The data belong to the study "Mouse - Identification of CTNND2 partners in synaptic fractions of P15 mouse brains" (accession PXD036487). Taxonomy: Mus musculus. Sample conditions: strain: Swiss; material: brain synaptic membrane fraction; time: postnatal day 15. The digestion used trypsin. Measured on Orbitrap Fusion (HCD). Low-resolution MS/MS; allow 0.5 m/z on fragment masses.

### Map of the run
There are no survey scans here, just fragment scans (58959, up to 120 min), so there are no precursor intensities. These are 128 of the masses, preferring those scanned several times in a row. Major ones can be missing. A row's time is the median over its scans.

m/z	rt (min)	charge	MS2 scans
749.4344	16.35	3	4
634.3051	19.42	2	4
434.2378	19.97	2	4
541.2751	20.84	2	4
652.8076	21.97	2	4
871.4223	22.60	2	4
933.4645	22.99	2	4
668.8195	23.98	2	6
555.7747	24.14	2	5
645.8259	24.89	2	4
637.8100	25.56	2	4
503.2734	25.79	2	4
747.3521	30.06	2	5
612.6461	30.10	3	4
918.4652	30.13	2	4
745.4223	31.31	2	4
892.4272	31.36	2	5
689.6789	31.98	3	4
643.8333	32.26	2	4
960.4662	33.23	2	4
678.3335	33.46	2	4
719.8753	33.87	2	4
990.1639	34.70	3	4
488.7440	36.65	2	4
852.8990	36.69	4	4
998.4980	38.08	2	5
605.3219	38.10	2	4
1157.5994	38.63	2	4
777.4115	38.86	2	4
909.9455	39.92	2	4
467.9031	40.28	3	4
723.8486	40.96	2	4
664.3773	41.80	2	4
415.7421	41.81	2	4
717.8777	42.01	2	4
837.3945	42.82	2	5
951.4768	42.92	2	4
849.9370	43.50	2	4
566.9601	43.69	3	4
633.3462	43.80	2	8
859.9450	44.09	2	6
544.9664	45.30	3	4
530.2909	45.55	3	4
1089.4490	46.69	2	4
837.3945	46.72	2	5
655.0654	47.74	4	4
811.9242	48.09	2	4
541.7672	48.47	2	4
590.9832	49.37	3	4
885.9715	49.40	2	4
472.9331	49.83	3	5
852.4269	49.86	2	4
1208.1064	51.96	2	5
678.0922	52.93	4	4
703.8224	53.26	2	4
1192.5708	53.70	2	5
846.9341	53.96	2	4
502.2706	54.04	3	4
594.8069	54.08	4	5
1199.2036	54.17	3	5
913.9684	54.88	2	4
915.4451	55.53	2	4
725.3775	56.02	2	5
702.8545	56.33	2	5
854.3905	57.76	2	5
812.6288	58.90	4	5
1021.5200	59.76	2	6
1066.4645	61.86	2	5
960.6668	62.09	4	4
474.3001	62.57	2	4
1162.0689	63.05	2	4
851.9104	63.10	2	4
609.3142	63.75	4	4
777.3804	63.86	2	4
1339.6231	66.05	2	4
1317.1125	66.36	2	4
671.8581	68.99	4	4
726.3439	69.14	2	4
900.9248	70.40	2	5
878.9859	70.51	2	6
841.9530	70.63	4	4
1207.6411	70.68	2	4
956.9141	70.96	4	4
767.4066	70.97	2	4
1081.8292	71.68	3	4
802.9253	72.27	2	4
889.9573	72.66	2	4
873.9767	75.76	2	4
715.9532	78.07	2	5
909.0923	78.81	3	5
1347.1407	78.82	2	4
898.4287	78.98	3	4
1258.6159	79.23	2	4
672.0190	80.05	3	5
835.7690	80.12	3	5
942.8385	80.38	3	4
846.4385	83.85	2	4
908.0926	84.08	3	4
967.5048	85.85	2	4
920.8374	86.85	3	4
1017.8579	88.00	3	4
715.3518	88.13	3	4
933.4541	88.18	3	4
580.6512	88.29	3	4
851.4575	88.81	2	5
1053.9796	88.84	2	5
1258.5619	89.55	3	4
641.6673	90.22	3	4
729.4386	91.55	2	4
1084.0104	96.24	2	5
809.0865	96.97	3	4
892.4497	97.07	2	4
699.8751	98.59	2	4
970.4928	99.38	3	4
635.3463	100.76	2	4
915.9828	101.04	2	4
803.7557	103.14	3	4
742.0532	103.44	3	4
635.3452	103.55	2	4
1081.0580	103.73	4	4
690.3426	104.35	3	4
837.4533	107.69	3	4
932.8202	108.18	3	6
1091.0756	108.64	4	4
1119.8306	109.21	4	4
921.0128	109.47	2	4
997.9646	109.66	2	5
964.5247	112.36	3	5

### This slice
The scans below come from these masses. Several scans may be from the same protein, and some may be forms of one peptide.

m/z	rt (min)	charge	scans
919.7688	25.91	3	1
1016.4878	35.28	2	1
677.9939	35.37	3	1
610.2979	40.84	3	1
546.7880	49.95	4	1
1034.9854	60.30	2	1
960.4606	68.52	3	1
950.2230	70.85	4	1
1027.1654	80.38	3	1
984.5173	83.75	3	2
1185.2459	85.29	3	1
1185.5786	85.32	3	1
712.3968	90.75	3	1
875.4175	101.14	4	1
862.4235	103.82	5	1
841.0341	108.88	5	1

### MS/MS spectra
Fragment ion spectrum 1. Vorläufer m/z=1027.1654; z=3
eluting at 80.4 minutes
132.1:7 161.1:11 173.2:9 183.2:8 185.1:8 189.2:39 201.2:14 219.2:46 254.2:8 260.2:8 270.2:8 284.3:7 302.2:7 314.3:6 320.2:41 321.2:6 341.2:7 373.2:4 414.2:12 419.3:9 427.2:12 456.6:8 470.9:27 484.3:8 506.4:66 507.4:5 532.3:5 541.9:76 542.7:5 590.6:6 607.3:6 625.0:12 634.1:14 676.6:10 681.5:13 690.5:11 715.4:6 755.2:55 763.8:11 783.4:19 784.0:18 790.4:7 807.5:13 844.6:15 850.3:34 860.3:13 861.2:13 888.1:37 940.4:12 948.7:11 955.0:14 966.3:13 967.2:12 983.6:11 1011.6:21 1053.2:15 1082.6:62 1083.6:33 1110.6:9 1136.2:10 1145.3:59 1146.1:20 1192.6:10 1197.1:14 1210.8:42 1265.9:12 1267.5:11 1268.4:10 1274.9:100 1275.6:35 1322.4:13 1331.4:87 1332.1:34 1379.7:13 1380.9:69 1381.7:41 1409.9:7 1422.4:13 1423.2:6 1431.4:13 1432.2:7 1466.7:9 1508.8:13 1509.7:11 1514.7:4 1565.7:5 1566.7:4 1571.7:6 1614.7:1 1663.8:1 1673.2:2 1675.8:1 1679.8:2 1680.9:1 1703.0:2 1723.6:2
Shortlist:
* RPSHEGYLAAPSLEGPGPDGDGQMQLVTSL (confident)
Protein: Adhesion G protein-coupled receptor L1 (Adgrl1, Q80TR1)
Peak annotations:
  132.1 y1
  201.2 y2-H2O
  219.2 y2
  254.2 b2
  302.2 y3-H2O
  320.2 y3
  341.2 b3
  414.2 b7²⁺
  419.3 y4
  470.9 b8²⁺
  506.4 b9²⁺
  532.3 y5
  541.9 b10²⁺
  590.6 b11²⁺
  607.3 b5
  634.1 b12²⁺
  690.5 b13²⁺
  755.2 b14²⁺
  763.8 b23³⁺
  783.4 b15²⁺
  807.5 b24³⁺
  850.3 b25³⁺
  860.3 b17²⁺
  888.1 b26³⁺
  940.4 b8
  966.3 b19²⁺
  983.6 a9 or b29³⁺
  1011.6 b9
  1082.6 b10
  1083.6 b10 isotope
  1136.2 b23-H2O²⁺
  1145.3 b23²⁺
  1210.8 b24²⁺
  1265.9 b25-H2O²⁺
  1274.9 b25²⁺
  1322.4 b26-H2O²⁺
  1331.4 b26²⁺
  1379.7 b13
  1380.9 b27²⁺
  1422.4 b28-H2O²⁺
  1431.4 b28²⁺
  1508.8 b14
  1509.7 b14 isotope
  1514.7 y15
  1565.7 b15
  1566.7 b15 isotope
  1571.7 y16

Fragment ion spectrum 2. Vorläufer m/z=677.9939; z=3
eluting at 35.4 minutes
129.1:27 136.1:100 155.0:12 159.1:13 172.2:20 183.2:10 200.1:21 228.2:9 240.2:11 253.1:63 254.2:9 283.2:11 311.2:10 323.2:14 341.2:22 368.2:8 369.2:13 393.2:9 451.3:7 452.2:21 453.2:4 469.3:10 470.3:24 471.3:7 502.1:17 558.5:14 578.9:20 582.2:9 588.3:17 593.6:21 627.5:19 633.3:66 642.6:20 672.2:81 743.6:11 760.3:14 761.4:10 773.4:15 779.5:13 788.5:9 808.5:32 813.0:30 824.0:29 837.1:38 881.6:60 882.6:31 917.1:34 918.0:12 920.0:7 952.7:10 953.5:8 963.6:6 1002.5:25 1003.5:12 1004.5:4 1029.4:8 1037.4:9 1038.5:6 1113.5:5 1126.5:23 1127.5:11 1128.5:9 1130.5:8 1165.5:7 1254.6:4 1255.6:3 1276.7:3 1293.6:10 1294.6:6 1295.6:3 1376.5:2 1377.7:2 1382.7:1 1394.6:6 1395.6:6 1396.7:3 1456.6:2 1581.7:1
Shortlist:
* QASVTYQKPDKQEEFYA (confident)
Protein: Syndecan-3 (Sdc3, Q64519)
Peak annotations:
  136.1 immonium Y
  172.2 a2
  183.2 b2-NH3
  200.1 b2
  253.1 y2
  368.2 b4-H2O
  369.2 b4-NH3
  469.3 b5-H2O
  470.3 b5-NH3
  471.3 b5-NH3 isotope
  502.1 b13³⁺ or b9²⁺
  633.3 b6-NH3
  672.2 parent-H2O³⁺
  743.6 b13-H2O²⁺
  760.3 b7-H2O
  773.4 y12²⁺
  824.0 y13²⁺
  881.6 b15-H2O²⁺
  917.1 y15²⁺
  952.7 y16²⁺
  1029.4 y8
  1126.5 y9
  1127.5 y9 isotope
  1254.6 y10
  1255.6 y10 isotope
  1382.7 y11

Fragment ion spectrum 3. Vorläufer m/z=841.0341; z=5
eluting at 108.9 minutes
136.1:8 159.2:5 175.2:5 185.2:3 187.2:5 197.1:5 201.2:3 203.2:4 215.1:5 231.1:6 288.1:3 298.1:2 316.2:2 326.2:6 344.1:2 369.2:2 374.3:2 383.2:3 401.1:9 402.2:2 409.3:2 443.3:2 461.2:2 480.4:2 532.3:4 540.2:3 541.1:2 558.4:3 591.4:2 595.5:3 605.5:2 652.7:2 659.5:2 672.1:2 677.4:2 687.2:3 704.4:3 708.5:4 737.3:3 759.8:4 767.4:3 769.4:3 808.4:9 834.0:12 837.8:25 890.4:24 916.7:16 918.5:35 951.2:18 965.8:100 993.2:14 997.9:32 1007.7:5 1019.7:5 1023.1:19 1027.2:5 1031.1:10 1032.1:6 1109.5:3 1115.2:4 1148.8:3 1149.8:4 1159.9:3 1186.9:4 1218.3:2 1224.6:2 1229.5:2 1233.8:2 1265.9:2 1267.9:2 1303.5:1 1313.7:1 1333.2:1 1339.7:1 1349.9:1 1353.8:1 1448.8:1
Shortlist: not identified

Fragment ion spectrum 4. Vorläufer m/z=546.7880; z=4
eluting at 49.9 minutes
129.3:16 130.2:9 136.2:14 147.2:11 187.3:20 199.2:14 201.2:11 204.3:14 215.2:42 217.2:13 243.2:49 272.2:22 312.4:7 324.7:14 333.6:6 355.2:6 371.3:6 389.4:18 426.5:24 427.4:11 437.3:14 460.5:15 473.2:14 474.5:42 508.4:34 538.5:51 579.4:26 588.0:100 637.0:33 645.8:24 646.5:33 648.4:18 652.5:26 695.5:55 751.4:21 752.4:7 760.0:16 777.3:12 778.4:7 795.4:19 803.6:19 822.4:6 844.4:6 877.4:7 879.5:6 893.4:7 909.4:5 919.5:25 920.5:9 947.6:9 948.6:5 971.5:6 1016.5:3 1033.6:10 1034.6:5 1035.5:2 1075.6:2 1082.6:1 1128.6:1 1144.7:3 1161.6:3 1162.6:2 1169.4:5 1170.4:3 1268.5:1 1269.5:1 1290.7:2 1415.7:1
Shortlist:
* HVSIAASEVEQNPASFLKEK (confident)
Protein: Metabotropic glycine receptor (Gpr158, Q8C419)
Peak annotations:
  147.2 y1
  333.6 b7²⁺
  437.3 b4
  460.5 y8²⁺
  508.4 b5
  579.4 b6
  637.0 b18³⁺ or y11-H2O²⁺
  645.8 y11²⁺
  648.4 b7-H2O
  695.5 y12²⁺
  751.4 y6
  752.4 y6 isotope
  760.0 y13²⁺
  777.3 b8-H2O
  778.4 b8-H2O isotope
  795.4 b8
  803.6 y14²⁺
  822.4 y7
  877.4 b9-NH3
  919.5 y8
  920.5 y8 isotope
  1016.5 y9-NH3
  1033.6 y9
  1034.6 y9 isotope
  1144.7 y10-NH3
  1161.6 y10
  1162.6 y10 isotope
  1290.7 y11
  1415.7 b14-H2O

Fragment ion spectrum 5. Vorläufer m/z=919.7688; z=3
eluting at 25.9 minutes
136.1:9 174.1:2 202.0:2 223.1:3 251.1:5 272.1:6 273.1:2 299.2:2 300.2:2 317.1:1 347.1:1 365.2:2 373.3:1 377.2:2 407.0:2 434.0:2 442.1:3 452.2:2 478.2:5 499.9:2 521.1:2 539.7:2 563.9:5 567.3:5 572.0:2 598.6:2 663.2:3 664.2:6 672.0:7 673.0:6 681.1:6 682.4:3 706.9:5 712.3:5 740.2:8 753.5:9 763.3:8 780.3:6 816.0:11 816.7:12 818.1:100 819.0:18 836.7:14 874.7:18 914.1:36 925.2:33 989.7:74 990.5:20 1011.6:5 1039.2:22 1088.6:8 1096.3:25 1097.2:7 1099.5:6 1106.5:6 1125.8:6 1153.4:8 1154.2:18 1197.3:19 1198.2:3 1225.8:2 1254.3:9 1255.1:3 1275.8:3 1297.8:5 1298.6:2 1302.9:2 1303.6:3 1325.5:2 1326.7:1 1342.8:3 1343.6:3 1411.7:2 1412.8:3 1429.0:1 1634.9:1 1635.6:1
Shortlist:
* YSNSDNVETIPNSGHMEEPRKPQK (confident)
Protein: Metabotropic glycine receptor (Gpr158, Q8C419)
Peak annotations:
  136.1 immonium Y
  223.1 a2
  251.1 b2
  365.2 b3
  452.2 b4
  567.3 b5
  572.0 y9²⁺
  663.2 b6-H2O
  664.2 b6-NH3
  681.1 b6
  712.3 y12²⁺
  753.5 y6
  763.3 b7-NH3
  780.3 b7
  818.1 y14²⁺
  836.7 y22³⁺
  874.7 y15²⁺
  914.1 parent-H2O³⁺
  925.2 y16²⁺
  989.7 y17²⁺
  1011.6 y8
  1039.2 y18²⁺
  1096.3 y19²⁺
  1106.5 b10-NH3
  1153.4 y20²⁺
  1197.3 y21²⁺
  1254.3 y22²⁺
  1634.9 y14

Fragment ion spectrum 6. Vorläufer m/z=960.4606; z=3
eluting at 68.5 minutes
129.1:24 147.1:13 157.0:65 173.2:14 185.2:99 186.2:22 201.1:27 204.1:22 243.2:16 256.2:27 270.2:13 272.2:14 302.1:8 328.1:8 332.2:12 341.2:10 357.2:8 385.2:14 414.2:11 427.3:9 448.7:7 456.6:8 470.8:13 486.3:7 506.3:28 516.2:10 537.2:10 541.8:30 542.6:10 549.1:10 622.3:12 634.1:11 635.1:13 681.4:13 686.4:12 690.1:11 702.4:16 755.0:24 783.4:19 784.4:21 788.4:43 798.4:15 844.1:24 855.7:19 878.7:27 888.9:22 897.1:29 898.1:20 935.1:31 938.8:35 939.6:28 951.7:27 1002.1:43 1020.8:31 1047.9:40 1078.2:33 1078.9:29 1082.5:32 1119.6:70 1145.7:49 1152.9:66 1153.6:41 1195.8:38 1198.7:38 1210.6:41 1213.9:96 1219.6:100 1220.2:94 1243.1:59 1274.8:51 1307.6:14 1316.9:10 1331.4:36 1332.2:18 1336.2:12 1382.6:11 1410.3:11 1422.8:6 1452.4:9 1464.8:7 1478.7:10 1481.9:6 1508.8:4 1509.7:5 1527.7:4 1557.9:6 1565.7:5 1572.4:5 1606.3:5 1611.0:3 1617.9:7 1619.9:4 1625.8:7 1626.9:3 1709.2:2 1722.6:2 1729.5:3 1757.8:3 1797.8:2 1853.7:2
Compared with scan 1, this peptide measures about 200.11 Da lighter. Shared peaks include scan 1's b12²⁺, b14, b14²⁺, b15, b15²⁺, b24²⁺, b25²⁺ and b26²⁺. Moved by the same mass: that scan's y5 to 332.2 (y3 here).
Shortlist:
* RPSHEGYLAAPSLEGPGPDGDGQMQLVT (fairly confident)
Protein: Adhesion G protein-coupled receptor L1 (Adgrl1, Q80TR1)
Peak annotations:
  129.1 a1
  201.1 y2-H2O
  332.2 y3
  341.2 b3
  414.2 b7²⁺
  470.8 b8²⁺
  506.3 b9²⁺
  541.8 b10²⁺
  634.1 b12²⁺
  702.4 y6-NH3 or b21³⁺
  755.0 b14²⁺
  783.4 b15²⁺
  1082.5 b10
  1210.6 b24²⁺
  1274.8 b25²⁺
  1331.4 b26²⁺
  1508.8 b14
  1509.7 b14 isotope
  1565.7 b15
  1797.8 y18

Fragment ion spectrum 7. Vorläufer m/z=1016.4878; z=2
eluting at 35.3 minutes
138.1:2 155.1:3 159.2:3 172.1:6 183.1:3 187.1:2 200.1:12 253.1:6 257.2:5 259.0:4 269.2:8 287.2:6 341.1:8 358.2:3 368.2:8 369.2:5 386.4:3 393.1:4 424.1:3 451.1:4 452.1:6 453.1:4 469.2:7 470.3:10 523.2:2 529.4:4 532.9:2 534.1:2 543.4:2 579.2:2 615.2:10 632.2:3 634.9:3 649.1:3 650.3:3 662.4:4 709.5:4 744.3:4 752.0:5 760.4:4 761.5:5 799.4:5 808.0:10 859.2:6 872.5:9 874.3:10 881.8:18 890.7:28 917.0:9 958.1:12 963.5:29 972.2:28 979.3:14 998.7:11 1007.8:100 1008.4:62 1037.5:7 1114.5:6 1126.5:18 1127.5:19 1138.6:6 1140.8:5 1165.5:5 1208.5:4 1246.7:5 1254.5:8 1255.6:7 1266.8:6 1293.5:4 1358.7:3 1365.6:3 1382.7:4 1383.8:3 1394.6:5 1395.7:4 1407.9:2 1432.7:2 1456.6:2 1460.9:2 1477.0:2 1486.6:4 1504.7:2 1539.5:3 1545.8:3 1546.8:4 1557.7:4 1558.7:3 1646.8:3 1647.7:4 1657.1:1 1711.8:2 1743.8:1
The same neutral mass as scan 2, in a different charge state and at about the same time. The peaks in common include that scan's b2, y2, y9, y10, y11 and y15²⁺.
Shortlist:
* QASVTYQKPDKQEEFYA (confident)
Protein: Syndecan-3 (Sdc3, Q64519)
Peak annotations:
  172.1 a2
  183.1 b2-NH3
  200.1 b2
  253.1 y2
  269.2 b3-H2O
  287.2 b3
  358.2 a4
  368.2 b4-H2O
  469.2 b5-H2O
  470.3 b5-NH3
  529.4 y4
  632.2 b6-H2O
  760.4 b7-H2O
  761.5 b7-NH3
  808.0 b14-H2O²⁺
  890.7 b15²⁺
  917.0 y15²⁺
  972.2 b16²⁺
  1007.8 parent-H2O²⁺
  1008.4 parent-NH3²⁺
  1126.5 y9
  1246.7 b11
  1254.5 y10
  1255.6 y10 isotope
  1365.6 y11-NH3
  1382.7 y11
  1383.8 y11 isotope
  1486.6 b13-NH3
  1545.8 y12
  1646.8 y13
  1647.7 y13 isotope

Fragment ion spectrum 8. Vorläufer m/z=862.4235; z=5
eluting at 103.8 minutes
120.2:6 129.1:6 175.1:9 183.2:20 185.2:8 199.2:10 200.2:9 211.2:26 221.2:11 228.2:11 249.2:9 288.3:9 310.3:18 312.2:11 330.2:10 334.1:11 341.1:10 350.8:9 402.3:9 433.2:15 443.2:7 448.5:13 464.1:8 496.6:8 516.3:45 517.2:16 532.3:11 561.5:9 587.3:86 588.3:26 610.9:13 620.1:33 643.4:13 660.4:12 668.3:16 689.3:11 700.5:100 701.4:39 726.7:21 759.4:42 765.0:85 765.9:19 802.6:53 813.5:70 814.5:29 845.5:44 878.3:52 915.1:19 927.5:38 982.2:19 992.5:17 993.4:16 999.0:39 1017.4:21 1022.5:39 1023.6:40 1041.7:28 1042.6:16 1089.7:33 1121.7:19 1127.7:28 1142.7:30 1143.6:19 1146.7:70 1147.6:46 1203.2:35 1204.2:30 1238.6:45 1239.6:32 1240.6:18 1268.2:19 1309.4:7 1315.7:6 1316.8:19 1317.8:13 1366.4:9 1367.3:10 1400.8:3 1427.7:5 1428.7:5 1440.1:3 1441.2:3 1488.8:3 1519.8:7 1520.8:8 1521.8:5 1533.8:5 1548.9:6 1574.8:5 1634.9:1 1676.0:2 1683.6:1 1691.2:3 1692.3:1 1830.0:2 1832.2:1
Shortlist:
* NRSPNKEIYCHMTCATDTNNIQVVFDAVTDIIIAN(deam)NLR (doubtful)
* NRSPNKEIYCHMTCATDTNNIQVVFDAVTDIIIANNLR selected as M+1 (doubtful)
* N(deam)RSPNKEIYCHMTCATDTNNIQVVFDAVTDIIIANNLR (doubtful)
* NRSPNKEIYCHMTCATDTNNIQVVFDAVTDIIIANN(deam)LR (doubtful)
Protein: Guanine nucleotide-binding protein G(o) subunit alpha (Gnao1, P18872), if the peptide is right
Peak annotations for the first candidate:
  120.2 immonium F
  175.1 y1
  228.2 b4²⁺
  288.3 y2
  330.2 a3
  341.1 b3-NH3
  402.3 y3
  464.1 y8²⁺
  927.5 y8
  1089.7 b29³⁺
  1203.2 b32³⁺
  1268.2 b22²⁺
  1367.3 b24²⁺
  1533.8 b27²⁺
  1574.8 b13
  1691.2 b30²⁺

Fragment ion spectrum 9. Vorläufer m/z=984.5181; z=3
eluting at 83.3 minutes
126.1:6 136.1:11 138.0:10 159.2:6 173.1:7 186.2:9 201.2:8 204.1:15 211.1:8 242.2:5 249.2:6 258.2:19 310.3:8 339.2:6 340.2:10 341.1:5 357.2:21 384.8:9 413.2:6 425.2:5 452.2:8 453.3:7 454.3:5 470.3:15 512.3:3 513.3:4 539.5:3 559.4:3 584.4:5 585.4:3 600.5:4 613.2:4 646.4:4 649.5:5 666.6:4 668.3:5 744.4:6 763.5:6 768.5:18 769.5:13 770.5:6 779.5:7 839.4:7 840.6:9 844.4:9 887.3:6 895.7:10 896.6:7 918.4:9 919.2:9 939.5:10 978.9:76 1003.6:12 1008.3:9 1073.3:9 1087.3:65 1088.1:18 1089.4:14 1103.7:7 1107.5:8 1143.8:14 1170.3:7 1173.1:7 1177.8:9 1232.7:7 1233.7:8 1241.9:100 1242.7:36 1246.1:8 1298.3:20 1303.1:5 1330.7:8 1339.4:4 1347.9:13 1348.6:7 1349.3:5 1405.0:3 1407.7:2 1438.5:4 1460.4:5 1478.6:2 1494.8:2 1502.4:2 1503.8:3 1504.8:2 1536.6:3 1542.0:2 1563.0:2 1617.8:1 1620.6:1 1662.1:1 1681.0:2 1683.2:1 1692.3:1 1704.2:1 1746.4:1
Shortlist:
* QEVLPVLPAPQKESAEQEGFADILSQK (fairly confident)
Protein: Endoplasmic reticulum mannosyl-oligosaccharide 1,2-alpha-mannosidase (Man1b1, A2AJ15)
Peak annotations:
  138.0 y2²⁺
  258.2 b2
  339.2 b3-H2O
  340.2 b3-NH3
  357.2 b3
  470.3 b4
  649.5 b6-NH3
  666.6 b6
  779.5 b7
  1087.3 y20²⁺
  1089.4 b20²⁺ or y10-H2O
  1107.5 y10
  1143.8 y21²⁺
  1241.9 y23²⁺
  1298.3 y24²⁺
  1347.9 y25²⁺

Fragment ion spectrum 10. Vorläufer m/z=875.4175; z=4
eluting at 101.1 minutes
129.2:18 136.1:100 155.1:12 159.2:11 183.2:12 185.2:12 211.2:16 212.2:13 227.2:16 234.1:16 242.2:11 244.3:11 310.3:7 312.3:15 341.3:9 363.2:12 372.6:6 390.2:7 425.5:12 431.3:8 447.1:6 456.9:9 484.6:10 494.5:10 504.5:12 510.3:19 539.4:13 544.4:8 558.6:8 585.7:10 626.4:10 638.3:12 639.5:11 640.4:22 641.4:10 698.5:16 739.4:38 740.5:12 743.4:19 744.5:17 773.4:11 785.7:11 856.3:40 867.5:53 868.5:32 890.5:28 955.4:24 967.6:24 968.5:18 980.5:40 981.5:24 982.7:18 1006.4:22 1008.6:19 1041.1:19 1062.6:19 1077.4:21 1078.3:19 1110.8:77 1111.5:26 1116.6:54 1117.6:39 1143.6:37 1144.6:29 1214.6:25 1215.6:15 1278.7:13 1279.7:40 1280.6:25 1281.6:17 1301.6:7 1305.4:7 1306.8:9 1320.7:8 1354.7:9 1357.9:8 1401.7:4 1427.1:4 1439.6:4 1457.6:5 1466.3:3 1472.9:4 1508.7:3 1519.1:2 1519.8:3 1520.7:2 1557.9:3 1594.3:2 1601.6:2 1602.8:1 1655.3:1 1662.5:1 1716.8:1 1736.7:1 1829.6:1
Shortlist:
* KSPLTICFPEYPGSNTYEDAAAYIQTQFESK (confident)
Protein: Guanine nucleotide-binding protein G(o) subunit alpha (Gnao1, P18872)
Peak annotations:
  129.2 y1-H2O
  136.1 immonium Y
  234.1 y2
  363.2 y3
  372.6 b7²⁺
  494.5 b9²⁺
  510.3 y4
  638.3 y5
  640.4 b6
  641.4 b6 isotope
  739.4 y6
  740.5 y6 isotope
  743.4 b7
  867.5 y7
  890.5 b8
  980.5 y8
  981.5 y8 isotope
  1110.8 y20²⁺
  1116.6 b10
  1117.6 b10 isotope
  1143.6 y9
  1144.6 y9 isotope
  1214.6 y10
  1215.6 y10 isotope
  1279.7 b11
  1280.6 b11 isotope
  1305.4 y23²⁺

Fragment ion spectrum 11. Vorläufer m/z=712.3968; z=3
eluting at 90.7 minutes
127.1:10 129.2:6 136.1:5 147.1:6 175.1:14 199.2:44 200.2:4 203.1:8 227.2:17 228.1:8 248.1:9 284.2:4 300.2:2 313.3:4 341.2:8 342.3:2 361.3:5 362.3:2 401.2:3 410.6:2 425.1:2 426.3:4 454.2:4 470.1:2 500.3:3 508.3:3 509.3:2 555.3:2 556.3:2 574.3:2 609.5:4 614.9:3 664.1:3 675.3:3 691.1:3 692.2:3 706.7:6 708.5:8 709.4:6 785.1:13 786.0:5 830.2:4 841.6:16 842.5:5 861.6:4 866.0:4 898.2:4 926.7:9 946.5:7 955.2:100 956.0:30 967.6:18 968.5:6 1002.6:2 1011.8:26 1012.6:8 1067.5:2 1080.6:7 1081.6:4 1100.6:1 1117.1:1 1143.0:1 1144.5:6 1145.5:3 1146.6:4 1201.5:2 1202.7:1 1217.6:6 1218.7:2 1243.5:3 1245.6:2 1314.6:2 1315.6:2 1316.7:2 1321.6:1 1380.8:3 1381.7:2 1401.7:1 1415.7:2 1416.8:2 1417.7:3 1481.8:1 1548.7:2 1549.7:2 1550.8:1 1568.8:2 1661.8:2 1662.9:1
Shortlist:
* ILGGLLSTYHLSGDSLFLTK (confident)
Protein: Endoplasmic reticulum mannosyl-oligosaccharide 1,2-alpha-mannosidase (Man1b1, A2AJ15)
Peak annotations:
  129.2 y1-H2O
  136.1 immonium Y
  147.1 y1
  199.2 a2
  227.2 b2
  248.1 y2
  284.2 b3
  313.3 a4
  341.2 b4
  361.3 y3
  426.3 a5
  454.2 b5
  508.3 y4
  609.5 y11²⁺
  691.1 y12²⁺
  708.5 y6
  785.1 y14²⁺
  841.6 y15²⁺
  898.2 y16²⁺
  926.7 y17²⁺
  955.2 y18²⁺
  967.6 y9
  968.5 y9 isotope
  1002.6 y19-H2O²⁺
  1011.8 y19²⁺
  1080.6 y10
  1081.6 y10 isotope
  1217.6 y11
  1218.7 y11 isotope
  1380.8 y12
  1381.7 y12 isotope
  1481.8 y13
  1568.8 y14

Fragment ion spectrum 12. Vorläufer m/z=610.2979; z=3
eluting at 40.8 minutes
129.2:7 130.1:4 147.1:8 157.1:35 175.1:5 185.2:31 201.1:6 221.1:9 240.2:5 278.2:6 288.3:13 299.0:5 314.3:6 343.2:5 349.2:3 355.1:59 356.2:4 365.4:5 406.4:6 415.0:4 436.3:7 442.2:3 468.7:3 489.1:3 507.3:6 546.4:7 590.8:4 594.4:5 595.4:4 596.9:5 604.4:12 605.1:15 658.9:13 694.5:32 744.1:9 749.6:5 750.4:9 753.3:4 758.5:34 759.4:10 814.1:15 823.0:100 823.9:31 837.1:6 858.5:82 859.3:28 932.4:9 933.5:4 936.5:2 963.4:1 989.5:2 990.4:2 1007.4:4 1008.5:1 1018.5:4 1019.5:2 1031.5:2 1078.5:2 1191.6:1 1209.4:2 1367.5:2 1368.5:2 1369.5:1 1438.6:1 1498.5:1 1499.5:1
Shortlist: unidentified

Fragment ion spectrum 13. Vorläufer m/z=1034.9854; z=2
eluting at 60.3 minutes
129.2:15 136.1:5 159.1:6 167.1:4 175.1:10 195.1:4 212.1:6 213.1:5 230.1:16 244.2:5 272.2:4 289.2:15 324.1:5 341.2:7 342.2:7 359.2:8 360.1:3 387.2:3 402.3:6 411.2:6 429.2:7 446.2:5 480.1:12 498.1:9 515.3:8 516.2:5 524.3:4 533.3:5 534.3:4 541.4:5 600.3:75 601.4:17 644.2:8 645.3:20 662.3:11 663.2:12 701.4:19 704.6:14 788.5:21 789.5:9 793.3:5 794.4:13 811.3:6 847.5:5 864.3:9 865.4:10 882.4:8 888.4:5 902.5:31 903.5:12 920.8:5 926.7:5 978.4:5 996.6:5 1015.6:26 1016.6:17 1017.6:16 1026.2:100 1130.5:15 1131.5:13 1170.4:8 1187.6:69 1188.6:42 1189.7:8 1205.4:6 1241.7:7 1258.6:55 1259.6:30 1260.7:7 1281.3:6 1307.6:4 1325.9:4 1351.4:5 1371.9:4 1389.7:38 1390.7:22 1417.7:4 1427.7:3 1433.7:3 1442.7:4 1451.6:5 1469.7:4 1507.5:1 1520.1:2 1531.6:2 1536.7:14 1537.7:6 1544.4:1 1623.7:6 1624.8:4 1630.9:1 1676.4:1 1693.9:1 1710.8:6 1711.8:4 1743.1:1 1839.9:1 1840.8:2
Shortlist:
* QTESSFMAGDINSTPTLNR (confident)
Protein: Adhesion G protein-coupled receptor L1 (Adgrl1, Q80TR1)
Peak annotations:
  175.1 y1
  212.1 b2-H2O
  230.1 b2
  272.2 y2-NH3
  289.2 y2
  341.2 b3-H2O
  342.2 b3-NH3
  359.2 b3
  402.3 y3
  429.2 b4-NH3
  446.2 b4
  515.3 b5-H2O
  533.3 b5
  600.3 y5
  601.4 y5 isotope
  662.3 b6-H2O
  663.2 b6-NH3
  701.4 y6
  788.5 y7
  789.5 y7 isotope
  793.3 b7-H2O
  794.4 b7-NH3
  811.3 b7
  864.3 b8-H2O
  865.4 b8-NH3
  882.4 b8
  902.5 y8
  903.5 y8 isotope
  1015.6 y9
  1016.6 y9 isotope
  1026.2 parent-H2O²⁺
  1130.5 y10
  1131.5 y10 isotope
  1187.6 y11
  1188.6 y11 isotope
  1241.7 y12-NH3
  1258.6 y12
  1259.6 y12 isotope
  1389.7 y13
  1390.7 y13 isotope
  1451.6 b14-H2O
  1469.7 b14
  1536.7 y14
  1537.7 y14 isotope
  1623.7 y15
  1624.8 y15 isotope
  1710.8 y16
  1711.8 y16 isotope
  1839.9 y17

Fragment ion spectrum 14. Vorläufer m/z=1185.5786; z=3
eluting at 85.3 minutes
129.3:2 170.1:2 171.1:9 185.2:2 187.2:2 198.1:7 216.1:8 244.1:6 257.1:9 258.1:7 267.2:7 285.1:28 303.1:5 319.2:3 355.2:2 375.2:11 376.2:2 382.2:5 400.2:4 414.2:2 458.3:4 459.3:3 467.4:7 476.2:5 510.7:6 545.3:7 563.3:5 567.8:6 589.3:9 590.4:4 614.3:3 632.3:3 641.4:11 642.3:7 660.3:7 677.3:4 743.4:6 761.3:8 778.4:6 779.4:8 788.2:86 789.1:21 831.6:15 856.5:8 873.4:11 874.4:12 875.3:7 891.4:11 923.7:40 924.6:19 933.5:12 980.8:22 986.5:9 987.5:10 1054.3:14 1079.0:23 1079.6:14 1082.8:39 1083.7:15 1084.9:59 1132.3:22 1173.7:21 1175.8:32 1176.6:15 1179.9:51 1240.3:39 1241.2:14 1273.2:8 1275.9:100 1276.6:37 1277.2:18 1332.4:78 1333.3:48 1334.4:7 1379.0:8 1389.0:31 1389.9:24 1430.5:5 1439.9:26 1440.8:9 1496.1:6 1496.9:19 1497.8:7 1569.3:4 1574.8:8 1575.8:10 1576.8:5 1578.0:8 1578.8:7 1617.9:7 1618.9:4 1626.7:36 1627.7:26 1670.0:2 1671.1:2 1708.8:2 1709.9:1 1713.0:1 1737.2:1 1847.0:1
Shortlist:
* GGTSPYNTLIAESVGFNPSSPPVFN(deam)SPGSYREPK (doubtful)
* GGTSPYNTLIAESVGFN(deam)PSSPPVFNSPGSYREPK (doubtful)
* GGTSPYNTLIAESVGFNPSSPPVFNSPGSYREPK selected as M+1 (doubtful)
Protein: Adhesion G protein-coupled receptor L1 (Adgrl1, Q80TR1), if the peptide is right
Peak annotations for the first candidate:
  187.2 y3²⁺
  198.1 b3-H2O
  216.1 b3
  244.1 y2
  285.1 b4-H2O
  303.1 b4
  355.2 y3-H2O
  382.2 b5-H2O
  400.2 b5
  467.4 y8²⁺
  510.7 y9²⁺
  545.3 b6-H2O
  563.3 b6
  660.3 b7-NH3
  677.3 b7
  761.3 b8-NH3 or y6-H2O
  778.4 b8
  779.4 y6
  788.2 y14²⁺
  873.4 b9-H2O
  874.4 b9-NH3
  875.3 b9-NH3 isotope
  891.4 b9
  923.7 y17²⁺
  933.5 y8
  980.8 y18²⁺
  986.5 b10-H2O
  987.5 b10-NH3
  1054.3 y19²⁺
  1082.8 y20²⁺
  1084.9 y30³⁺
  1132.3 y21²⁺
  1175.8 y22²⁺
  1179.9 parent-H2O³⁺
  1240.3 y23²⁺
  1275.9 y24²⁺
  1332.4 y25²⁺
  1389.0 b28²⁺ or y26²⁺
  1439.9 y27²⁺
  1496.9 y28²⁺
  1569.3 y29-H2O²⁺
  1575.8 y14
  1617.9 y30-H2O²⁺
  1626.7 y30²⁺
  1708.8 b17
  1709.9 b17 isotope
  1847.0 y17

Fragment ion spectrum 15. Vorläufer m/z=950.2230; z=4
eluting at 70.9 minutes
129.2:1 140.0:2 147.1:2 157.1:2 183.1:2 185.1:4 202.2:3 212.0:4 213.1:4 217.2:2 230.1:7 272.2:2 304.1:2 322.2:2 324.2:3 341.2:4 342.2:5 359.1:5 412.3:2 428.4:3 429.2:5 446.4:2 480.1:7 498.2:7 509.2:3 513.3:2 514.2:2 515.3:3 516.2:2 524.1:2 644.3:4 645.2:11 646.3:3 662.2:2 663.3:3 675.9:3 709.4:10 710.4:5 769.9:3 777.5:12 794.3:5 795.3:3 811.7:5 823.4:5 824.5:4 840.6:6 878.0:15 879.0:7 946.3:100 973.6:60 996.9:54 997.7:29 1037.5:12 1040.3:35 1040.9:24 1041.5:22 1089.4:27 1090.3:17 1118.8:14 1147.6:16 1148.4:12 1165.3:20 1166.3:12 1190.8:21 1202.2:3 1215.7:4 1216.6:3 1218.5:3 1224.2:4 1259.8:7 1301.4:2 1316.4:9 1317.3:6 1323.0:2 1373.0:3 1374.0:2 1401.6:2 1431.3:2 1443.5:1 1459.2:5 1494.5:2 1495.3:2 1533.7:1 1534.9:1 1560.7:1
Shortlist:
* QTESSFMAGDINSTPTLNRGTMGNHLLTNPVLQPR (confident)
Protein: Adhesion G protein-coupled receptor L1 (Adgrl1, Q80TR1)
Peak annotations:
  202.2 a2
  212.0 b2-H2O
  230.1 b2
  272.2 y2
  341.2 b3-H2O
  342.2 b3-NH3
  359.1 b3
  412.3 y7²⁺
  429.2 b4-NH3
  513.3 y4
  515.3 b5-H2O
  644.3 y11²⁺
  662.2 b6-H2O
  663.3 b6-NH3
  709.4 y6
  710.4 y6 isotope
  777.5 y21³⁺
  794.3 b7-NH3
  795.3 b7-NH3 isotope
  823.4 y7
  878.0 y24³⁺
  996.9 y28³⁺
  1037.5 y9
  1040.3 y29³⁺
  1089.4 y30³⁺
  1147.6 y32³⁺
  1165.3 y21²⁺
  1215.7 y22²⁺
  1316.4 y24²⁺
  1373.0 y25²⁺

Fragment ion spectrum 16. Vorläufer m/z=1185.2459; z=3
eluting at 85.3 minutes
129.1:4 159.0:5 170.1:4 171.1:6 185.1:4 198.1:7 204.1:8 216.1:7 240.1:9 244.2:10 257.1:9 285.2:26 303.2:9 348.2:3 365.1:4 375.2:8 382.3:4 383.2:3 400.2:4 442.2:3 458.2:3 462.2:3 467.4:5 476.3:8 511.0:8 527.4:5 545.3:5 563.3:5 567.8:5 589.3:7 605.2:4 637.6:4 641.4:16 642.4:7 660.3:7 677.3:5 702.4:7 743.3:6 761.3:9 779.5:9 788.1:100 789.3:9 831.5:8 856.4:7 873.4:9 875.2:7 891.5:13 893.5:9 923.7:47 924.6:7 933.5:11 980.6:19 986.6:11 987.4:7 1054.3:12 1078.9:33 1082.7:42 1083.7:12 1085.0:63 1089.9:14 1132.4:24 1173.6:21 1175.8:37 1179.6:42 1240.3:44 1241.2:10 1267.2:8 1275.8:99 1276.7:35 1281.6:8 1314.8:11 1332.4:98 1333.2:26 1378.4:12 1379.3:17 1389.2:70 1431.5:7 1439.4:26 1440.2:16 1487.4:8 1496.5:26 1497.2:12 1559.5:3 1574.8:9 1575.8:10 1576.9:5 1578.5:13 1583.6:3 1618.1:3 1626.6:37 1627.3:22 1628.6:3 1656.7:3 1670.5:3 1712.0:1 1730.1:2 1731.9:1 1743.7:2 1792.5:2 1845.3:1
Shortlist:
* GGTSPYNTLIAESVGFNPSSPPVFNSPGSYREPK (confident)
Protein: Adhesion G protein-coupled receptor L1 (Adgrl1, Q80TR1)
Peak annotations:
  129.1 y1-H2O
  198.1 b3-H2O
  216.1 b3
  244.2 y2
  285.2 b4-H2O
  303.2 b4
  382.3 b5-H2O
  400.2 b5
  467.4 y8²⁺
  545.3 b6-H2O
  563.3 b6
  567.8 y10²⁺
  641.4 y11²⁺
  660.3 b7-NH3
  677.3 b7
  761.3 b8-NH3 or y6-H2O
  779.5 y6
  788.1 y14²⁺
  831.5 y15²⁺
  873.4 b9-H2O
  875.2 y16²⁺
  891.5 b9
  923.7 y17²⁺
  933.5 y8
  980.6 y18²⁺
  986.6 b10-H2O
  1054.3 y19²⁺
  1082.7 y20²⁺
  1085.0 y30³⁺
  1132.4 y21²⁺
  1175.8 y22²⁺
  1179.6 parent-H2O³⁺
  1240.3 y23²⁺
  1275.8 y24²⁺
  1281.6 y11
  1332.4 y25²⁺
  1379.3 b28-H2O²⁺
  1439.4 y27²⁺
  1487.4 y28-H2O²⁺
  1496.5 y28²⁺
  1574.8 y14
  1575.8 y14 isotope
  1626.6 y30²⁺

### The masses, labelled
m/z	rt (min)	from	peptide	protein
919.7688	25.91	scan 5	YSNSDNVETIPNSGHMEEPRKPQK	Gpr158
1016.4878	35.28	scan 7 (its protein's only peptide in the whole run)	QASVTYQKPDKQEEFYA	Sdc3 (rests on one peptide)
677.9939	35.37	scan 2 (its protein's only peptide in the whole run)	QASVTYQKPDKQEEFYA	Sdc3 (rests on one peptide)
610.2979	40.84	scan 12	unknown	-
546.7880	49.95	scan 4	HVSIAASEVEQNPASFLKEK	Gpr158
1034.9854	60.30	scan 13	QTESSFMAGDINSTPTLNR	Adgrl1
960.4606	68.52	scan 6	RPSHEGYLAAPSLEGPGPDGDGQMQLVT	Adgrl1
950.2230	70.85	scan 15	QTESSFMAGDINSTPTLNRGTMGNHLLTNPVLQPR	Adgrl1
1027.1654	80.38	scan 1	RPSHEGYLAAPSLEGPGPDGDGQMQLVTSL	Adgrl1
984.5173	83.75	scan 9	QEVLPVLPAPQKESAEQEGFADILSQK	Man1b1
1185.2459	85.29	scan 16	GGTSPYNTLIAESVGFNPSSPPVFNSPGSYREPK	Adgrl1
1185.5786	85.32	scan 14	GGTSPYNTLIAESVGFNPSSPPVFN(deam)SPGSYREPK (only a guess)	Adgrl1, if the peptide is right
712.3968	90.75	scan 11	ILGGLLSTYHLSGDSLFLTK	Man1b1
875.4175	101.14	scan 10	KSPLTICFPEYPGSNTYEDAAAYIQTQFESK	Gnao1
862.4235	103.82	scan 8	NRSPNKEIYCHMTCATDTNNIQVVFDAVTDIIIAN(deam)NLR (only a guess)	Gnao1, if the peptide is right
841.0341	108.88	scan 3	unknown	-

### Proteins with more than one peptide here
- Scans 1, 6, 13, 15 and 16: 5 peptides of Adhesion G protein-coupled receptor L1 (Adgrl1, Q80TR1). These scans cover residues 1154-1222 and 1437-1466 of its 1466 residues. Scan 14 may belong here too.
- Scans 4 and 5: 2 peptides of Metabotropic glycine receptor (Gpr158, Q8C419). These scans cover residues 943-966 and 1022-1041 of its 1200 residues.
- Scans 9 and 11: 2 peptides of Endoplasmic reticulum mannosyl-oligosaccharide 1,2-alpha-mannosidase (Man1b1, A2AJ15). These scans cover residues 89-115 and 294-313 of its 658 residues.